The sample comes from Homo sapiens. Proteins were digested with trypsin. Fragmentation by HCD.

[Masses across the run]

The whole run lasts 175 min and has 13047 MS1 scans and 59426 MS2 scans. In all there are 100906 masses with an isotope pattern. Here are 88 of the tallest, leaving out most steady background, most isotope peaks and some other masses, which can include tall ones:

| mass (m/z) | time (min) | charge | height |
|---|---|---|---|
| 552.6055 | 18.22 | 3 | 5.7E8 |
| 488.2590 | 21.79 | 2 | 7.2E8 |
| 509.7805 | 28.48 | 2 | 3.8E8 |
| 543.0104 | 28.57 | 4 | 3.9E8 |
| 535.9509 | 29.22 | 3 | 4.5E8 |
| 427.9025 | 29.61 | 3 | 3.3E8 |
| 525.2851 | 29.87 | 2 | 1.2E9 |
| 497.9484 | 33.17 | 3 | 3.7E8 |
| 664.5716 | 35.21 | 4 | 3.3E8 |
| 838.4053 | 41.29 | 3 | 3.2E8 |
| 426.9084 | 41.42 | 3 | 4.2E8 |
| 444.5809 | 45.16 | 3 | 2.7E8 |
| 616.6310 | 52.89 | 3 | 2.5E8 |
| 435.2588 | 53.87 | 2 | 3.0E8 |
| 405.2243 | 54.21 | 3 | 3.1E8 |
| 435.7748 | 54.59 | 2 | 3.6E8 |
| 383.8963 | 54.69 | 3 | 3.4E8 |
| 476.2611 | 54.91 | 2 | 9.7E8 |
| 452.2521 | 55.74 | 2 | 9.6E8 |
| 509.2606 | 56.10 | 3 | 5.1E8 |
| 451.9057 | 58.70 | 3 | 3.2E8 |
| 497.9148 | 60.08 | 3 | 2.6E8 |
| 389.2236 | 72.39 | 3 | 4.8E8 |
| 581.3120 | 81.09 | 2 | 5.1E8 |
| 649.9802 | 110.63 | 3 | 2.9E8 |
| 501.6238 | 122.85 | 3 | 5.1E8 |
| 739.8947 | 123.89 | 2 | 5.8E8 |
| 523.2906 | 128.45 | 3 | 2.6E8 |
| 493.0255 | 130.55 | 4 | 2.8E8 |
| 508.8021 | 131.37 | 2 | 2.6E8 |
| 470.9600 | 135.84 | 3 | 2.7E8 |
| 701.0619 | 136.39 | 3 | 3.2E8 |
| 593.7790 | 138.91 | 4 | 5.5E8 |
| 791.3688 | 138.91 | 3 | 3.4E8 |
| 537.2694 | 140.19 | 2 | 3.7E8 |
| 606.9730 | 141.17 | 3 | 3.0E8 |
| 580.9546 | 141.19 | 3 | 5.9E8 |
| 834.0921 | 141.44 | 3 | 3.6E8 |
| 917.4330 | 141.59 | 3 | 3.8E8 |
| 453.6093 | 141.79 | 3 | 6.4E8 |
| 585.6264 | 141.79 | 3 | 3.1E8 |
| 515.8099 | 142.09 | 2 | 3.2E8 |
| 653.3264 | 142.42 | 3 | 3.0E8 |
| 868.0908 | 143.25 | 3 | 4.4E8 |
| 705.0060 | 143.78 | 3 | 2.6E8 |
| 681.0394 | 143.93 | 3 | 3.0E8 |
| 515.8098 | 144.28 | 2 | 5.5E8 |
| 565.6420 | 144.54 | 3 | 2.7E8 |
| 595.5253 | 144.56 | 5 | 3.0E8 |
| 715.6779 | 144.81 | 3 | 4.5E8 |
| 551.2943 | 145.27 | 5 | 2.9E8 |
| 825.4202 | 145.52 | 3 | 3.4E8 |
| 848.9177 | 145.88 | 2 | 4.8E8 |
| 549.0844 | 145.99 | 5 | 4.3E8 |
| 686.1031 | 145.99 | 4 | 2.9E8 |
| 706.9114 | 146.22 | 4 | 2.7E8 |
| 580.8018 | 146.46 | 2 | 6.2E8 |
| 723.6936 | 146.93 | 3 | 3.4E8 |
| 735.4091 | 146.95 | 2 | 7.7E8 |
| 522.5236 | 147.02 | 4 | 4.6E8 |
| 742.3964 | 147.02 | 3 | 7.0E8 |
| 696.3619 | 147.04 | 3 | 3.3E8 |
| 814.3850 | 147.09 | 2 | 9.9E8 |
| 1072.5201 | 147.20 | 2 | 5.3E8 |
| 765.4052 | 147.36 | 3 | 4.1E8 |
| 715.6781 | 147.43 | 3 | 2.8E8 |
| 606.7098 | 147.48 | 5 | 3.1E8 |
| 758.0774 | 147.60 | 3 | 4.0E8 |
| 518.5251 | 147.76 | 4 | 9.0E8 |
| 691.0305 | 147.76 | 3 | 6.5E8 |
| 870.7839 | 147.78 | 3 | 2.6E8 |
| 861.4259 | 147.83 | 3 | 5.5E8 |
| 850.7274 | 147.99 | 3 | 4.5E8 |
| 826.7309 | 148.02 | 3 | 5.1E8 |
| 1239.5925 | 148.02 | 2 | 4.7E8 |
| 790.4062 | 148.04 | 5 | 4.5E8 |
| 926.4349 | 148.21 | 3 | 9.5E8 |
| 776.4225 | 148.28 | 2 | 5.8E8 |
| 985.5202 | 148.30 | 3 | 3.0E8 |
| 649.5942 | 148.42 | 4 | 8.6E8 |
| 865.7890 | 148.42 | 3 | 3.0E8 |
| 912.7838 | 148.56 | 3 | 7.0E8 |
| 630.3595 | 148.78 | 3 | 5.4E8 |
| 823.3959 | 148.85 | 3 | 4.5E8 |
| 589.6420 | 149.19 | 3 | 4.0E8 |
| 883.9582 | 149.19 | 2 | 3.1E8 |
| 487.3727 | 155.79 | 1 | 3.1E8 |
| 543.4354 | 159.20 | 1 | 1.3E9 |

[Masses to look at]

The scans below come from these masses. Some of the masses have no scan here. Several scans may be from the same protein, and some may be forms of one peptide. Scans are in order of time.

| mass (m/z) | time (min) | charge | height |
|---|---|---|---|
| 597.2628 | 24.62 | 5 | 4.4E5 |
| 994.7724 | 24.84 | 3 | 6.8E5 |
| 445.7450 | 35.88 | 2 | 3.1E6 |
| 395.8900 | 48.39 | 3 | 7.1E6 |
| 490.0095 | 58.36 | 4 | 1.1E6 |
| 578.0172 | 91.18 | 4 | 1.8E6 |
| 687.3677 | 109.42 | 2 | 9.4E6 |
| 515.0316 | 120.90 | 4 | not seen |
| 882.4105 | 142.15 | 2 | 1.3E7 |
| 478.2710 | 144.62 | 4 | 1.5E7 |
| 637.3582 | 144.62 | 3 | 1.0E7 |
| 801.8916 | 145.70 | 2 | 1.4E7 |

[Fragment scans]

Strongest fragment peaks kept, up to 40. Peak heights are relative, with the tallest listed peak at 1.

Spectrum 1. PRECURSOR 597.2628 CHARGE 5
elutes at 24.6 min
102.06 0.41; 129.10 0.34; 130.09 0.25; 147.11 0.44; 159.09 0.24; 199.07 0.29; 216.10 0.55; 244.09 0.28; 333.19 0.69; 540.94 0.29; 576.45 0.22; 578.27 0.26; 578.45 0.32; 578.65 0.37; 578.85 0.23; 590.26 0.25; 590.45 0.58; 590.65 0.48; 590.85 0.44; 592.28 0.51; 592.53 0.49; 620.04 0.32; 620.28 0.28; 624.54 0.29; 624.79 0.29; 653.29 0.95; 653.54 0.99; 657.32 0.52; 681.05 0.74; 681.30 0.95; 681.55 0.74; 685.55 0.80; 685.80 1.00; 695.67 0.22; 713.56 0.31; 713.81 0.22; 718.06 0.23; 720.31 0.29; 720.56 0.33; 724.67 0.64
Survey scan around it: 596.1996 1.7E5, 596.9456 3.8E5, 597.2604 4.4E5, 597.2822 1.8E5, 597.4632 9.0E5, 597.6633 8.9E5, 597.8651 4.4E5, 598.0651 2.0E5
Call: NEEDEGHSN[Deamidated]SSPRHSEAATAQREEWK
Confidence in the match: 25%
Could also be: NEEDEGHSNSSPRHSEAATAQREEWK at M+1, 15%; NEEDEGHSNSSPRHSEAATAQ[Deamidated]REEWK, 5%
From: Heterogeneous nuclear ribonucleoprotein D0 (HNRNPD, Q14103), if the peptide is right
Peak assignments (top candidate):
102.06 0.41 = imm E; 129.10 0.34 = y(1)-H2O; 130.09 0.25 = y(1)-NH3; 147.11 0.44 = y(1); 159.09 0.24 = imm W; 199.07 0.29 = ?; 216.10 0.55 = a(2); 244.09 0.28 = b(2); 333.19 0.69 = y(2); 540.94 0.29 = ?; 576.45 0.22 = ?; 578.27 0.26 = ?; 578.45 0.32 = ?; 578.65 0.37 = ?; 578.85 0.23 = ?; 590.26 0.25 = ?; 590.45 0.58 = ?; 590.65 0.48 = ?; 590.85 0.44 = ?; 592.28 0.51 = ?; 592.53 0.49 = ?; 620.04 0.32 = ?; 620.28 0.28 = ?; 624.54 0.29 = ?; 624.79 0.29 = ?; 653.29 0.95 = ?; 653.54 0.99 = ?; 657.32 0.52 = y(17) 3+; 681.05 0.74 = ?; 681.30 0.95 = ?; 681.55 0.74 = ?; 685.55 0.80 = ?; 685.80 1.00 = ?; 695.67 0.22 = y(18) 3+; 713.56 0.31 = ?; 713.81 0.22 = ?; 718.06 0.23 = ?; 720.31 0.29 = ?; 720.56 0.33 = ?; 724.67 0.64 = y(19) 3+

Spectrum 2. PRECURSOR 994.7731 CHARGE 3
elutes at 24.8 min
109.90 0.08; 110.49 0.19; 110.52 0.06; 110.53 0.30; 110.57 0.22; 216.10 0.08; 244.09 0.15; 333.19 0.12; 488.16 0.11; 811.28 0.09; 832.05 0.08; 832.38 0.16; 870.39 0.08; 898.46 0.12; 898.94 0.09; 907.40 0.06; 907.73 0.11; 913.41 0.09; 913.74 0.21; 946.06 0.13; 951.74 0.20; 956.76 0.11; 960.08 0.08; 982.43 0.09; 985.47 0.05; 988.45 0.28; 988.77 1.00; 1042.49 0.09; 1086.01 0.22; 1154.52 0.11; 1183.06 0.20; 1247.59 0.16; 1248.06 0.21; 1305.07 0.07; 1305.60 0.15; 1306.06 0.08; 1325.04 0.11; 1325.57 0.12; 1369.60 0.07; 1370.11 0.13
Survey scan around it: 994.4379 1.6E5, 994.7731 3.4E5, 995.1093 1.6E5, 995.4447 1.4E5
Call: NEEDEGHSNSSPRHSEAATAQREEWK at M+1
Confidence in the match: 90%
From: Heterogeneous nuclear ribonucleoprotein D0 (HNRNPD, Q14103)
Peak assignments:
109.90 0.08 = ?; 110.49 0.19 = ?; 110.52 0.06 = ?; 110.53 0.30 = ?; 110.57 0.22 = ?; 216.10 0.08 = a(2); 244.09 0.15 = b(2); 333.19 0.12 = y(2); 488.16 0.11 = b(4); 811.28 0.09 = b(7); 832.05 0.08 = ?; 832.38 0.16 = ?; 870.39 0.08 = y(23) 3+; 898.46 0.12 = y(15) 2+; 898.94 0.09 = ?; 907.40 0.06 = ?; 907.73 0.11 = ?; 913.41 0.09 = y(24) 3+; 913.74 0.21 = y(24) 3+ M+1; 946.06 0.13 = ?; 951.74 0.20 = ?; 956.76 0.11 = ?; 960.08 0.08 = ?; 982.43 0.09 = ?; 985.47 0.05 = y(17) 2+; 988.45 0.28 = precursor-H2O 3+; 988.77 1.00 = precursor-NH3 3+; 1042.49 0.09 = y(18) 2+; 1086.01 0.22 = y(19) 2+; 1154.52 0.11 = y(20) 2+; 1183.06 0.20 = y(21) 2+; 1247.59 0.16 = y(22) 2+; 1248.06 0.21 = ?; 1305.07 0.07 = y(23) 2+; 1305.60 0.15 = ?; 1306.06 0.08 = ?; 1325.04 0.11 = b(24) 2+; 1325.57 0.12 = ?; 1369.60 0.07 = y(24) 2+; 1370.11 0.13 = y(24) 2+ M+1

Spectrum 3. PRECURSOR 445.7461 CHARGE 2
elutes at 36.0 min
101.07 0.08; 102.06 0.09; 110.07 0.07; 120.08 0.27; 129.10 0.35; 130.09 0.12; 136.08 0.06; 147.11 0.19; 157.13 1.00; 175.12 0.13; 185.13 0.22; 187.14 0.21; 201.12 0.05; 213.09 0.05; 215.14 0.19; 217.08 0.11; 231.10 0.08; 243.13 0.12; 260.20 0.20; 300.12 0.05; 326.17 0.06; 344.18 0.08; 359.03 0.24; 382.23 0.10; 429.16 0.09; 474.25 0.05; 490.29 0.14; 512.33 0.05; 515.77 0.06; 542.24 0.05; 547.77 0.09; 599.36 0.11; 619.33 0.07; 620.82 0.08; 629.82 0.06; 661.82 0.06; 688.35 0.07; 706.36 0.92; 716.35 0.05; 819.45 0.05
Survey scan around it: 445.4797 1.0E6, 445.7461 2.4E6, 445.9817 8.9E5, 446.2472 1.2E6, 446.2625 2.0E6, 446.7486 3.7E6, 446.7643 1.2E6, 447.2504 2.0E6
Call: ALSETELK
Confidence in the match: 99%
From: PH and SEC7 domain-containing protein 1 (PSD, A5PKW4)
Peak assignments:
101.07 0.08 = ?; 102.06 0.09 = imm E; 110.07 0.07 = ?; 120.08 0.27 = ?; 129.10 0.35 = y(1)-H2O; 130.09 0.12 = y(1)-NH3; 136.08 0.06 = ?; 147.11 0.19 = y(1); 157.13 1.00 = a(2); 175.12 0.13 = ?; 185.13 0.22 = b(2); 187.14 0.21 = ?; 201.12 0.05 = LS internal; 213.09 0.05 = ET-H2O internal; 215.14 0.19 = EL-CO internal; 217.08 0.11 = SE internal; 231.10 0.08 = ET internal; 243.13 0.12 = EL internal; 260.20 0.20 = y(2); 300.12 0.05 = ?; 326.17 0.06 = TEL-H2O internal; 344.18 0.08 = TEL internal; 359.03 0.24 = ?; 382.23 0.10 = ?; 429.16 0.09 = ?; 474.25 0.05 = ?; 490.29 0.14 = y(4); 512.33 0.05 = ?; 515.77 0.06 = ?; 542.24 0.05 = ?; 547.77 0.09 = ?; 599.36 0.11 = ?; 619.33 0.07 = y(5); 620.82 0.08 = ?; 629.82 0.06 = ?; 661.82 0.06 = ?; 688.35 0.07 = y(6)-H2O; 706.36 0.92 = y(6); 716.35 0.05 = ?; 819.45 0.05 = y(7)

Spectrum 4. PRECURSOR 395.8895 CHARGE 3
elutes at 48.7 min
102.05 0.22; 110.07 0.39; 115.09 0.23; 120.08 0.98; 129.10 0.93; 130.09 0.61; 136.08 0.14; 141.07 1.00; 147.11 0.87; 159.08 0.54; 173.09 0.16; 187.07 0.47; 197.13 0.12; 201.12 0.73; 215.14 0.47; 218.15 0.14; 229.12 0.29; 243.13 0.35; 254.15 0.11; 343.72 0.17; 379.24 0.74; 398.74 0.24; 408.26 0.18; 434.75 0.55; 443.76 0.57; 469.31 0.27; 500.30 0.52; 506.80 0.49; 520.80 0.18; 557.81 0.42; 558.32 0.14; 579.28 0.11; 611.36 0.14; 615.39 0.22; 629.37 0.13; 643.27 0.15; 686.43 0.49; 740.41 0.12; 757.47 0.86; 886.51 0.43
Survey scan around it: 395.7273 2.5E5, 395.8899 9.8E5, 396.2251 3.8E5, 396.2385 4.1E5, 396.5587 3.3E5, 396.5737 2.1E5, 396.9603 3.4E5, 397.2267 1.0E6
Call: ADLEAAQRLAK
Confidence in the match: 99%
From: PH and SEC7 domain-containing protein 1 (PSD, A5PKW4)
Peak assignments:
102.05 0.22 = imm E; 110.07 0.39 = ?; 115.09 0.23 = ?; 120.08 0.98 = ?; 129.10 0.93 = y(1)-H2O; 130.09 0.61 = y(1)-NH3; 136.08 0.14 = ?; 141.07 1.00 = ?; 147.11 0.87 = y(1); 159.08 0.54 = a(2); 173.09 0.16 = ?; 187.07 0.47 = b(2); 197.13 0.12 = ?; 201.12 0.73 = y(2)-NH3; 215.14 0.47 = LE-CO internal; 218.15 0.14 = y(2); 229.12 0.29 = DL internal; 243.13 0.35 = LE internal; 254.15 0.11 = ?; 343.72 0.17 = y(6) 2+; 379.24 0.74 = y(7) 2+; 398.74 0.24 = ?; 408.26 0.18 = ?; 434.75 0.55 = y(8)-H2O 2+; 443.76 0.57 = y(8) 2+; 469.31 0.27 = ?; 500.30 0.52 = y(9) 2+; 506.80 0.49 = ?; 520.80 0.18 = ?; 557.81 0.42 = y(10) 2+; 558.32 0.14 = ?; 579.28 0.11 = ?; 611.36 0.14 = ?; 615.39 0.22 = y(5); 629.37 0.13 = ?; 643.27 0.15 = ?; 686.43 0.49 = y(6); 740.41 0.12 = ?; 757.47 0.86 = y(7); 886.51 0.43 = y(8)

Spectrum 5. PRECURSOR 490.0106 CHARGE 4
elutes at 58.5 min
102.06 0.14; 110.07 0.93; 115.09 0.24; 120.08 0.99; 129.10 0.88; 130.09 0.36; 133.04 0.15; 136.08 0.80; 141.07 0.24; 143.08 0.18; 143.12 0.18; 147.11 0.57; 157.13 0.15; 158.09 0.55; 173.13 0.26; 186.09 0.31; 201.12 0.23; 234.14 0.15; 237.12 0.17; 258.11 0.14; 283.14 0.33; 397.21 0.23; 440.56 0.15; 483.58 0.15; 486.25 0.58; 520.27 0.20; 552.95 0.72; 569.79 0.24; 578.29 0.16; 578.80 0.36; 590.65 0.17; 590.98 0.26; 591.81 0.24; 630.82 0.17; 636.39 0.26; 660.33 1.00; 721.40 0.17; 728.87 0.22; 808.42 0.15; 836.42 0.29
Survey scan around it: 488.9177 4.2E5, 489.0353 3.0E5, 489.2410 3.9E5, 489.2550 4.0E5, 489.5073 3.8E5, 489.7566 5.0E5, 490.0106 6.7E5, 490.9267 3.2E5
Call: NAISIHHALATRASDYSK at M+2
Confidence in the match: 90%
From: PH and SEC7 domain-containing protein 1 (PSD, A5PKW4)
Peak assignments:
102.06 0.14 = ?; 110.07 0.93 = imm H; 115.09 0.24 = ?; 120.08 0.99 = ?; 129.10 0.88 = y(1)-H2O; 130.09 0.36 = y(1)-NH3; 133.04 0.15 = ?; 136.08 0.80 = imm Y; 141.07 0.24 = ?; 143.08 0.18 = ?; 143.12 0.18 = ?; 147.11 0.57 = y(1); 157.13 0.15 = ?; 158.09 0.55 = a(2); 173.13 0.26 = IS-CO internal; 186.09 0.31 = b(2); 201.12 0.23 = IS internal; 234.14 0.15 = y(2); 237.12 0.17 = ?; 258.11 0.14 = ?; 283.14 0.33 = ?; 397.21 0.23 = y(3); 440.56 0.15 = y(12) 3+; 483.58 0.15 = ?; 486.25 0.58 = y(13) 3+; 520.27 0.20 = ?; 552.95 0.72 = y(15) 3+; 569.79 0.24 = ?; 578.29 0.16 = ?; 578.80 0.36 = ?; 590.65 0.17 = y(16) 3+; 590.98 0.26 = y(16) 3+ M+1; 591.81 0.24 = y(11) 2+; 630.82 0.17 = ?; 636.39 0.26 = ?; 660.33 1.00 = y(12) 2+; 721.40 0.17 = ?; 728.87 0.22 = y(13) 2+; 808.42 0.15 = ?; 836.42 0.29 = ?

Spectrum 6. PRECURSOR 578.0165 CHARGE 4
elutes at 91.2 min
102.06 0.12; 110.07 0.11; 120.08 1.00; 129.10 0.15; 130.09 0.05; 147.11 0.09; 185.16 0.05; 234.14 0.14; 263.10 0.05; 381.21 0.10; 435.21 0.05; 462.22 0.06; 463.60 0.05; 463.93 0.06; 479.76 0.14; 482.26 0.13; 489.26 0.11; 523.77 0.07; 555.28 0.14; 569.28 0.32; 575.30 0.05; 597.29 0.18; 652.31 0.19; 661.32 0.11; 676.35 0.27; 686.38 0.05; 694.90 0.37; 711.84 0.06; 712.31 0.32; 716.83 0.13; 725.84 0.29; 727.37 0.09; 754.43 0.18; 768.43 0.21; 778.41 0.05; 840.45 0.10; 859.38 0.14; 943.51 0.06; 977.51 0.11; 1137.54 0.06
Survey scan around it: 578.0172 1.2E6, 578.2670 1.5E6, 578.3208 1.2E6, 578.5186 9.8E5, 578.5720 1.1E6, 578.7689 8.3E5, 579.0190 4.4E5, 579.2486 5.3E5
Call: IARQEELHC[Carbamidomethyl]PSEFDDTFSK
Confidence in the match: 99%
From: TBC1 domain family member 1 (TBC1D1, Q86TI0)
Peak assignments:
102.06 0.12 = imm E; 110.07 0.11 = imm H; 120.08 1.00 = imm F; 129.10 0.15 = y(1)-H2O; 130.09 0.05 = y(1)-NH3; 147.11 0.09 = y(1); 185.16 0.05 = ?; 234.14 0.14 = y(2); 263.10 0.05 = FD internal; 381.21 0.10 = y(3); 435.21 0.05 = ?; 462.22 0.06 = ?; 463.60 0.05 = ?; 463.93 0.06 = ?; 479.76 0.14 = ?; 482.26 0.13 = y(4); 489.26 0.11 = b(8) 2+; 523.77 0.07 = ?; 555.28 0.14 = ?; 569.28 0.32 = b(9) 2+; 575.30 0.05 = ?; 597.29 0.18 = y(5); 652.31 0.19 = b(11)-H2O 2+; 661.32 0.11 = b(11) 2+; 676.35 0.27 = ?; 686.38 0.05 = ?; 694.90 0.37 = ?; 711.84 0.06 = ?; 712.31 0.32 = y(6); 716.83 0.13 = b(12)-H2O 2+; 725.84 0.29 = b(12) 2+; 727.37 0.09 = b(6); 754.43 0.18 = ?; 768.43 0.21 = ?; 778.41 0.05 = ?; 840.45 0.10 = b(7); 859.38 0.14 = y(7); 943.51 0.06 = ?; 977.51 0.11 = b(8); 1137.54 0.06 = b(9)

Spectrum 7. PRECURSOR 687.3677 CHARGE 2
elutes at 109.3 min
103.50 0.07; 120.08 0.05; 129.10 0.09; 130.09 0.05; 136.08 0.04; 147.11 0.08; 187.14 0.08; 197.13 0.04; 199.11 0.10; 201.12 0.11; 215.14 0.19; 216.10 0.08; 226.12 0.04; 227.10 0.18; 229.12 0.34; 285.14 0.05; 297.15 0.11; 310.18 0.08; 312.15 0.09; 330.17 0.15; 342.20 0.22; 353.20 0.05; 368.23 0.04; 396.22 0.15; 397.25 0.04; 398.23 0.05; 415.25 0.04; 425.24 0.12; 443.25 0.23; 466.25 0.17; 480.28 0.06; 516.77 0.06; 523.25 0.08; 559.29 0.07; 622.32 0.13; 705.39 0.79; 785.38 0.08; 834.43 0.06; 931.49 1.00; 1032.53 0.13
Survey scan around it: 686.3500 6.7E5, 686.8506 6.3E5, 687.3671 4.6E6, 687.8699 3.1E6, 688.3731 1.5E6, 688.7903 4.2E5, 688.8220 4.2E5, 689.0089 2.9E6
Call: LDLTPEPGAAVYK
Confidence in the match: 99%
From: PH and SEC7 domain-containing protein 1 (PSD, A5PKW4)
Peak assignments:
103.50 0.07 = ?; 120.08 0.05 = ?; 129.10 0.09 = y(1)-H2O; 130.09 0.05 = y(1)-NH3; 136.08 0.04 = imm Y; 147.11 0.08 = y(1); 187.14 0.08 = LT-CO internal; 197.13 0.04 = LT-H2O internal; 199.11 0.10 = TP internal; 201.12 0.11 = a(2); 215.14 0.19 = LT internal; 216.10 0.08 = ?; 226.12 0.04 = PGA internal; 227.10 0.18 = PE internal; 229.12 0.34 = b(2); 285.14 0.05 = ?; 297.15 0.11 = PGAA internal; 310.18 0.08 = y(2); 312.15 0.09 = DLT-H2O internal; 330.17 0.15 = DLT internal; 342.20 0.22 = b(3); 353.20 0.05 = y(7) 2+; 368.23 0.04 = ?; 396.22 0.15 = PGAAV internal; 397.25 0.04 = ?; 398.23 0.05 = ?; 415.25 0.04 = a(4); 425.24 0.12 = b(4)-H2O; 443.25 0.23 = b(4); 466.25 0.17 = y(9) 2+; 480.28 0.06 = y(4); 516.77 0.06 = y(10) 2+; 523.25 0.08 = PEPGAA internal; 559.29 0.07 = PGAAVY internal; 622.32 0.13 = y(12)-NH3 2+; 705.39 0.79 = y(7); 785.38 0.08 = ?; 834.43 0.06 = y(8); 931.49 1.00 = y(9); 1032.53 0.13 = y(10)

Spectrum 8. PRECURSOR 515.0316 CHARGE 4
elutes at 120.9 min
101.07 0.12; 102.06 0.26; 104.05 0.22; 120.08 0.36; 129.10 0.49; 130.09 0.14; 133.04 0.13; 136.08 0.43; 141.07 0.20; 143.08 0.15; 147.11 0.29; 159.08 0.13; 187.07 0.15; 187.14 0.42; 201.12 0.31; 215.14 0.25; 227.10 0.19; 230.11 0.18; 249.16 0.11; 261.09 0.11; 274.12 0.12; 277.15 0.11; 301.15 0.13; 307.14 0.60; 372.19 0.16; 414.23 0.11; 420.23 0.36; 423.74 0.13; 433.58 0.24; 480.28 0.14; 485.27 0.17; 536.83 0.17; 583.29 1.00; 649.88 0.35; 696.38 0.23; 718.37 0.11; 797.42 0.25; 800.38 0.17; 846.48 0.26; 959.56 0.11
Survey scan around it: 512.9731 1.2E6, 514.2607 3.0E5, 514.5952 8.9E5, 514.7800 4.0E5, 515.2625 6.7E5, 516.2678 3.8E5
Call: ADDQTKVPEIISSIRQAGK at M+1
Confidence in the match: 90%
From: TBC1 domain family member 1 (TBC1D1, Q86TI0)
Peak assignments:
101.07 0.12 = imm Q; 102.06 0.26 = imm E; 104.05 0.22 = ?; 120.08 0.36 = ?; 129.10 0.49 = y(1)-H2O; 130.09 0.14 = y(1)-NH3; 133.04 0.13 = ?; 136.08 0.43 = ?; 141.07 0.20 = ?; 143.08 0.15 = ?; 147.11 0.29 = y(1); 159.08 0.13 = a(2); 187.07 0.15 = b(2); 187.14 0.42 = ?; 201.12 0.31 = ?; 215.14 0.25 = ?; 227.10 0.19 = ?; 230.11 0.18 = ?; 249.16 0.11 = ?; 261.09 0.11 = ?; 274.12 0.12 = ?; 277.15 0.11 = ?; 301.15 0.13 = ?; 307.14 0.60 = ?; 372.19 0.16 = ?; 414.23 0.11 = ?; 420.23 0.36 = ?; 423.74 0.13 = y(8) 2+; 433.58 0.24 = y(12) 3+; 480.28 0.14 = y(9) 2+; 485.27 0.17 = ?; 536.83 0.17 = y(10) 2+; 583.29 1.00 = ?; 649.88 0.35 = y(12) 2+; 696.38 0.23 = ?; 718.37 0.11 = ?; 797.42 0.25 = ?; 800.38 0.17 = ?; 846.48 0.26 = y(8); 959.56 0.11 = y(9)

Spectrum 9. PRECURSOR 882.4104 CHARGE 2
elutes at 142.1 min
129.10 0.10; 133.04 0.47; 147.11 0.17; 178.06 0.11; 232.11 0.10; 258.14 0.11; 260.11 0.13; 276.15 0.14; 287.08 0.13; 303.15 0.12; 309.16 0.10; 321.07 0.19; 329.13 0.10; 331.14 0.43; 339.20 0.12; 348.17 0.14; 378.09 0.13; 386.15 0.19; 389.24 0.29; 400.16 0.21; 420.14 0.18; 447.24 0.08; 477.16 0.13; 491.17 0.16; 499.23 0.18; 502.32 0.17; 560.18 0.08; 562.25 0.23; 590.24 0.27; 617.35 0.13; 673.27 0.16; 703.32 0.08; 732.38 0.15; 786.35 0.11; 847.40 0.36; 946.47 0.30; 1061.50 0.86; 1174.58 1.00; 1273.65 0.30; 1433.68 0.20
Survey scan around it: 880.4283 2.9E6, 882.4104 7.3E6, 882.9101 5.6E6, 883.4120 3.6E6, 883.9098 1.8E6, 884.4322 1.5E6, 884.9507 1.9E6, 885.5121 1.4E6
Call: LGC[Carbamidomethyl]C[Carbamidomethyl]VIDVDDDILEK
Confidence in the match: 99%
From: Threonine synthase-like 1 (THNSL1, Q8IYQ7)
Peak assignments:
129.10 0.10 = y(1)-H2O; 133.04 0.47 = imm C(cam); 147.11 0.17 = y(1); 178.06 0.11 = ?; 232.11 0.10 = C[Carbamidomethyl]V-CO internal; 258.14 0.11 = y(2)-H2O; 260.11 0.13 = C[Carbamidomethyl]V internal; 276.15 0.14 = y(2); 287.08 0.13 = ?; 303.15 0.12 = a(3); 309.16 0.10 = ?; 321.07 0.19 = C[Carbamidomethyl]C[Carbamidomethyl] internal; 329.13 0.10 = ?; 331.14 0.43 = b(3); 339.20 0.12 = ?; 348.17 0.14 = ?; 378.09 0.13 = GC[Carbamidomethyl]C[Carbamidomethyl] internal; 386.15 0.19 = ?; 389.24 0.29 = y(3); 400.16 0.21 = ?; 420.14 0.18 = C[Carbamidomethyl]C[Carbamidomethyl]V internal; 447.24 0.08 = ?; 477.16 0.13 = GC[Carbamidomethyl]C[Carbamidomethyl]V internal; 491.17 0.16 = b(4); 499.23 0.18 = ?; 502.32 0.17 = y(4); 560.18 0.08 = ?; 562.25 0.23 = a(5); 590.24 0.27 = b(5); 617.35 0.13 = y(5); 673.27 0.16 = ?; 703.32 0.08 = b(6); 732.38 0.15 = y(6); 786.35 0.11 = ?; 847.40 0.36 = y(7); 946.47 0.30 = y(8); 1061.50 0.86 = y(9); 1174.58 1.00 = y(10); 1273.65 0.30 = y(11); 1433.68 0.20 = y(12)

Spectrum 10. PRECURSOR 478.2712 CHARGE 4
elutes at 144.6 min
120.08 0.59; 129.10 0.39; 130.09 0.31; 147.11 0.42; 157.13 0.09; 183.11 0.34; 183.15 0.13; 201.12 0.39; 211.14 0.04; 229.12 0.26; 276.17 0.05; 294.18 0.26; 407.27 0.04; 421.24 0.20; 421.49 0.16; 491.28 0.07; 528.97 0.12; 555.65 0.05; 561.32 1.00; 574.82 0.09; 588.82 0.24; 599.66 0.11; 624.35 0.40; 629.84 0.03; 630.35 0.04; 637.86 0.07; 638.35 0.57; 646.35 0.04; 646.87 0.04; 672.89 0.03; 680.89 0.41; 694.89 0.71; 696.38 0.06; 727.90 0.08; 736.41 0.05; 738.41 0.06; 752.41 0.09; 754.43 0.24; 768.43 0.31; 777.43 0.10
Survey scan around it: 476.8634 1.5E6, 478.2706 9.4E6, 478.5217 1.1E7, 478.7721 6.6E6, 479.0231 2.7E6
Call: LDPITGRSRGFGFVLFK
Confidence in the match: 90%
From: Heterogeneous nuclear ribonucleoprotein D0 (HNRNPD, Q14103)
Peak assignments:
120.08 0.59 = imm F; 129.10 0.39 = y(1)-H2O; 130.09 0.31 = y(1)-NH3; 147.11 0.42 = y(1); 157.13 0.09 = ?; 183.11 0.34 = ?; 183.15 0.13 = PI-CO internal; 201.12 0.39 = a(2); 211.14 0.04 = PI internal; 229.12 0.26 = b(2); 276.17 0.05 = y(2)-H2O; 294.18 0.26 = y(2); 407.27 0.04 = y(3); 421.24 0.20 = b(4)-H2O; 421.49 0.16 = ?; 491.28 0.07 = y(13) 3+; 528.97 0.12 = y(14) 3+; 555.65 0.05 = ?; 561.32 1.00 = y(15) 3+; 574.82 0.09 = ?; 588.82 0.24 = ?; 599.66 0.11 = y(16) 3+; 624.35 0.40 = ?; 629.84 0.03 = ?; 630.35 0.04 = ?; 637.86 0.07 = ?; 638.35 0.57 = ?; 646.35 0.04 = ?; 646.87 0.04 = ?; 672.89 0.03 = ?; 680.89 0.41 = ?; 694.89 0.71 = ?; 696.38 0.06 = ?; 727.90 0.08 = y(13)-NH3 2+; 736.41 0.05 = y(13) 2+; 738.41 0.06 = ?; 752.41 0.09 = b(14) 2+; 754.43 0.24 = ?; 768.43 0.31 = ?; 777.43 0.10 = ?

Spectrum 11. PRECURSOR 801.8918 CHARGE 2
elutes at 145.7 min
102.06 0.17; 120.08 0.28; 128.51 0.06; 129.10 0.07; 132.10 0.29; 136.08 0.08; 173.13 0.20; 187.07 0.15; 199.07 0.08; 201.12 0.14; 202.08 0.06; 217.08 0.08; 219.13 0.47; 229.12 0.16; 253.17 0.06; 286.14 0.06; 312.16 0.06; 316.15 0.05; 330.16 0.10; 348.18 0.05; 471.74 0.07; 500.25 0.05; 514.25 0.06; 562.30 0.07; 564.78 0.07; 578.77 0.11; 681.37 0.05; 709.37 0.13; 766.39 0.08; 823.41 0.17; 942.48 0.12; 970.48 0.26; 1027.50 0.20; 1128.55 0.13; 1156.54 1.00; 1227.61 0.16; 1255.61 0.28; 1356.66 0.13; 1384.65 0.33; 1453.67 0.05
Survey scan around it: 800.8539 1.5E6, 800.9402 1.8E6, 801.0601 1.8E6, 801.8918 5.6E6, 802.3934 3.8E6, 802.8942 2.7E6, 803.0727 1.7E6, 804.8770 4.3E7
Call: IREYFGGFGEVESI
Confidence in the match: 99%
From: Heterogeneous nuclear ribonucleoprotein D0 (HNRNPD, Q14103)
Peak assignments:
102.06 0.17 = imm E; 120.08 0.28 = imm F; 128.51 0.06 = ?; 129.10 0.07 = ?; 132.10 0.29 = y(1); 136.08 0.08 = imm Y; 173.13 0.20 = ?; 187.07 0.15 = GE internal; 199.07 0.08 = ES-H2O internal; 201.12 0.14 = y(2)-H2O; 202.08 0.06 = ?; 217.08 0.08 = ES internal; 219.13 0.47 = y(2); 229.12 0.16 = EV internal; 253.17 0.06 = b(2)-NH3; 286.14 0.06 = GEV internal; 312.16 0.06 = ?; 316.15 0.05 = VES internal; 330.16 0.10 = y(3)-H2O; 348.18 0.05 = y(3); 471.74 0.07 = ?; 500.25 0.05 = ?; 514.25 0.06 = b(9) 2+; 562.30 0.07 = b(4); 564.78 0.07 = ?; 578.77 0.11 = b(10) 2+; 681.37 0.05 = a(5); 709.37 0.13 = b(5); 766.39 0.08 = b(6); 823.41 0.17 = b(7); 942.48 0.12 = a(8); 970.48 0.26 = b(8); 1027.50 0.20 = b(9); 1128.55 0.13 = a(10); 1156.54 1.00 = b(10); 1227.61 0.16 = a(11); 1255.61 0.28 = b(11); 1356.66 0.13 = a(12); 1384.65 0.33 = b(12); 1453.67 0.05 = b(13)-H2O

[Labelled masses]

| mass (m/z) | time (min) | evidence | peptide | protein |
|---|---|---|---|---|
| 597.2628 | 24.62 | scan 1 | NEEDEGHSN[Deamidated]SSPRHSEAATAQREEWK (only a guess) | HNRNPD, if the peptide is right |
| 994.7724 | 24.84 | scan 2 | NEEDEGHSNSSPRHSEAATAQREEWK at M+1 | HNRNPD |
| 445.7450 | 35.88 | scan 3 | ALSETELK | PSD |
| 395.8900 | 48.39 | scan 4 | ADLEAAQRLAK | PSD |
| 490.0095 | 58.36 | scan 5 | NAISIHHALATRASDYSK at M+2 | PSD |
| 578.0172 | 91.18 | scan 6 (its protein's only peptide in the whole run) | IARQEELHC[Carbamidomethyl]PSEFDDTFSK | TBC1D1 (rests on one peptide) |
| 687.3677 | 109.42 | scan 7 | LDLTPEPGAAVYK | PSD |
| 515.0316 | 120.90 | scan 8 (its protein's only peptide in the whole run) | ADDQTKVPEIISSIRQAGK at M+1 | TBC1D1 (rests on one peptide) |
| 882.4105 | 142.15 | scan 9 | LGC[Carbamidomethyl]C[Carbamidomethyl]VIDVDDDILEK | THNSL1 |
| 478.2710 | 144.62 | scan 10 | LDPITGRSRGFGFVLFK | HNRNPD |
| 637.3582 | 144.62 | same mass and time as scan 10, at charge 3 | LDPITGRSRGFGFVLFK | HNRNPD |
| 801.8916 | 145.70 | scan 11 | IREYFGGFGEVESI | HNRNPD |

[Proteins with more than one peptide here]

- Scans 2, 10 and 11: 3 peptides of Heterogeneous nuclear ribonucleoprotein D0 (HNRNPD, Q14103). These scans cover residues 73-98, 130-146 and 198-211 of its 355 residues. Scan 1 may belong here too.
- Scans 3, 4, 5 and 7: 4 peptides of PH and SEC7 domain-containing protein 1 (PSD, A5PKW4). These scans cover residues 553-563, 747-759 and 807-832 of its 1024 residues.
- Scans 6 and 8: 2 peptides of TBC1 domain family member 1 (TBC1D1, Q86TI0). These scans cover residues 134-171 of its 1168 residues.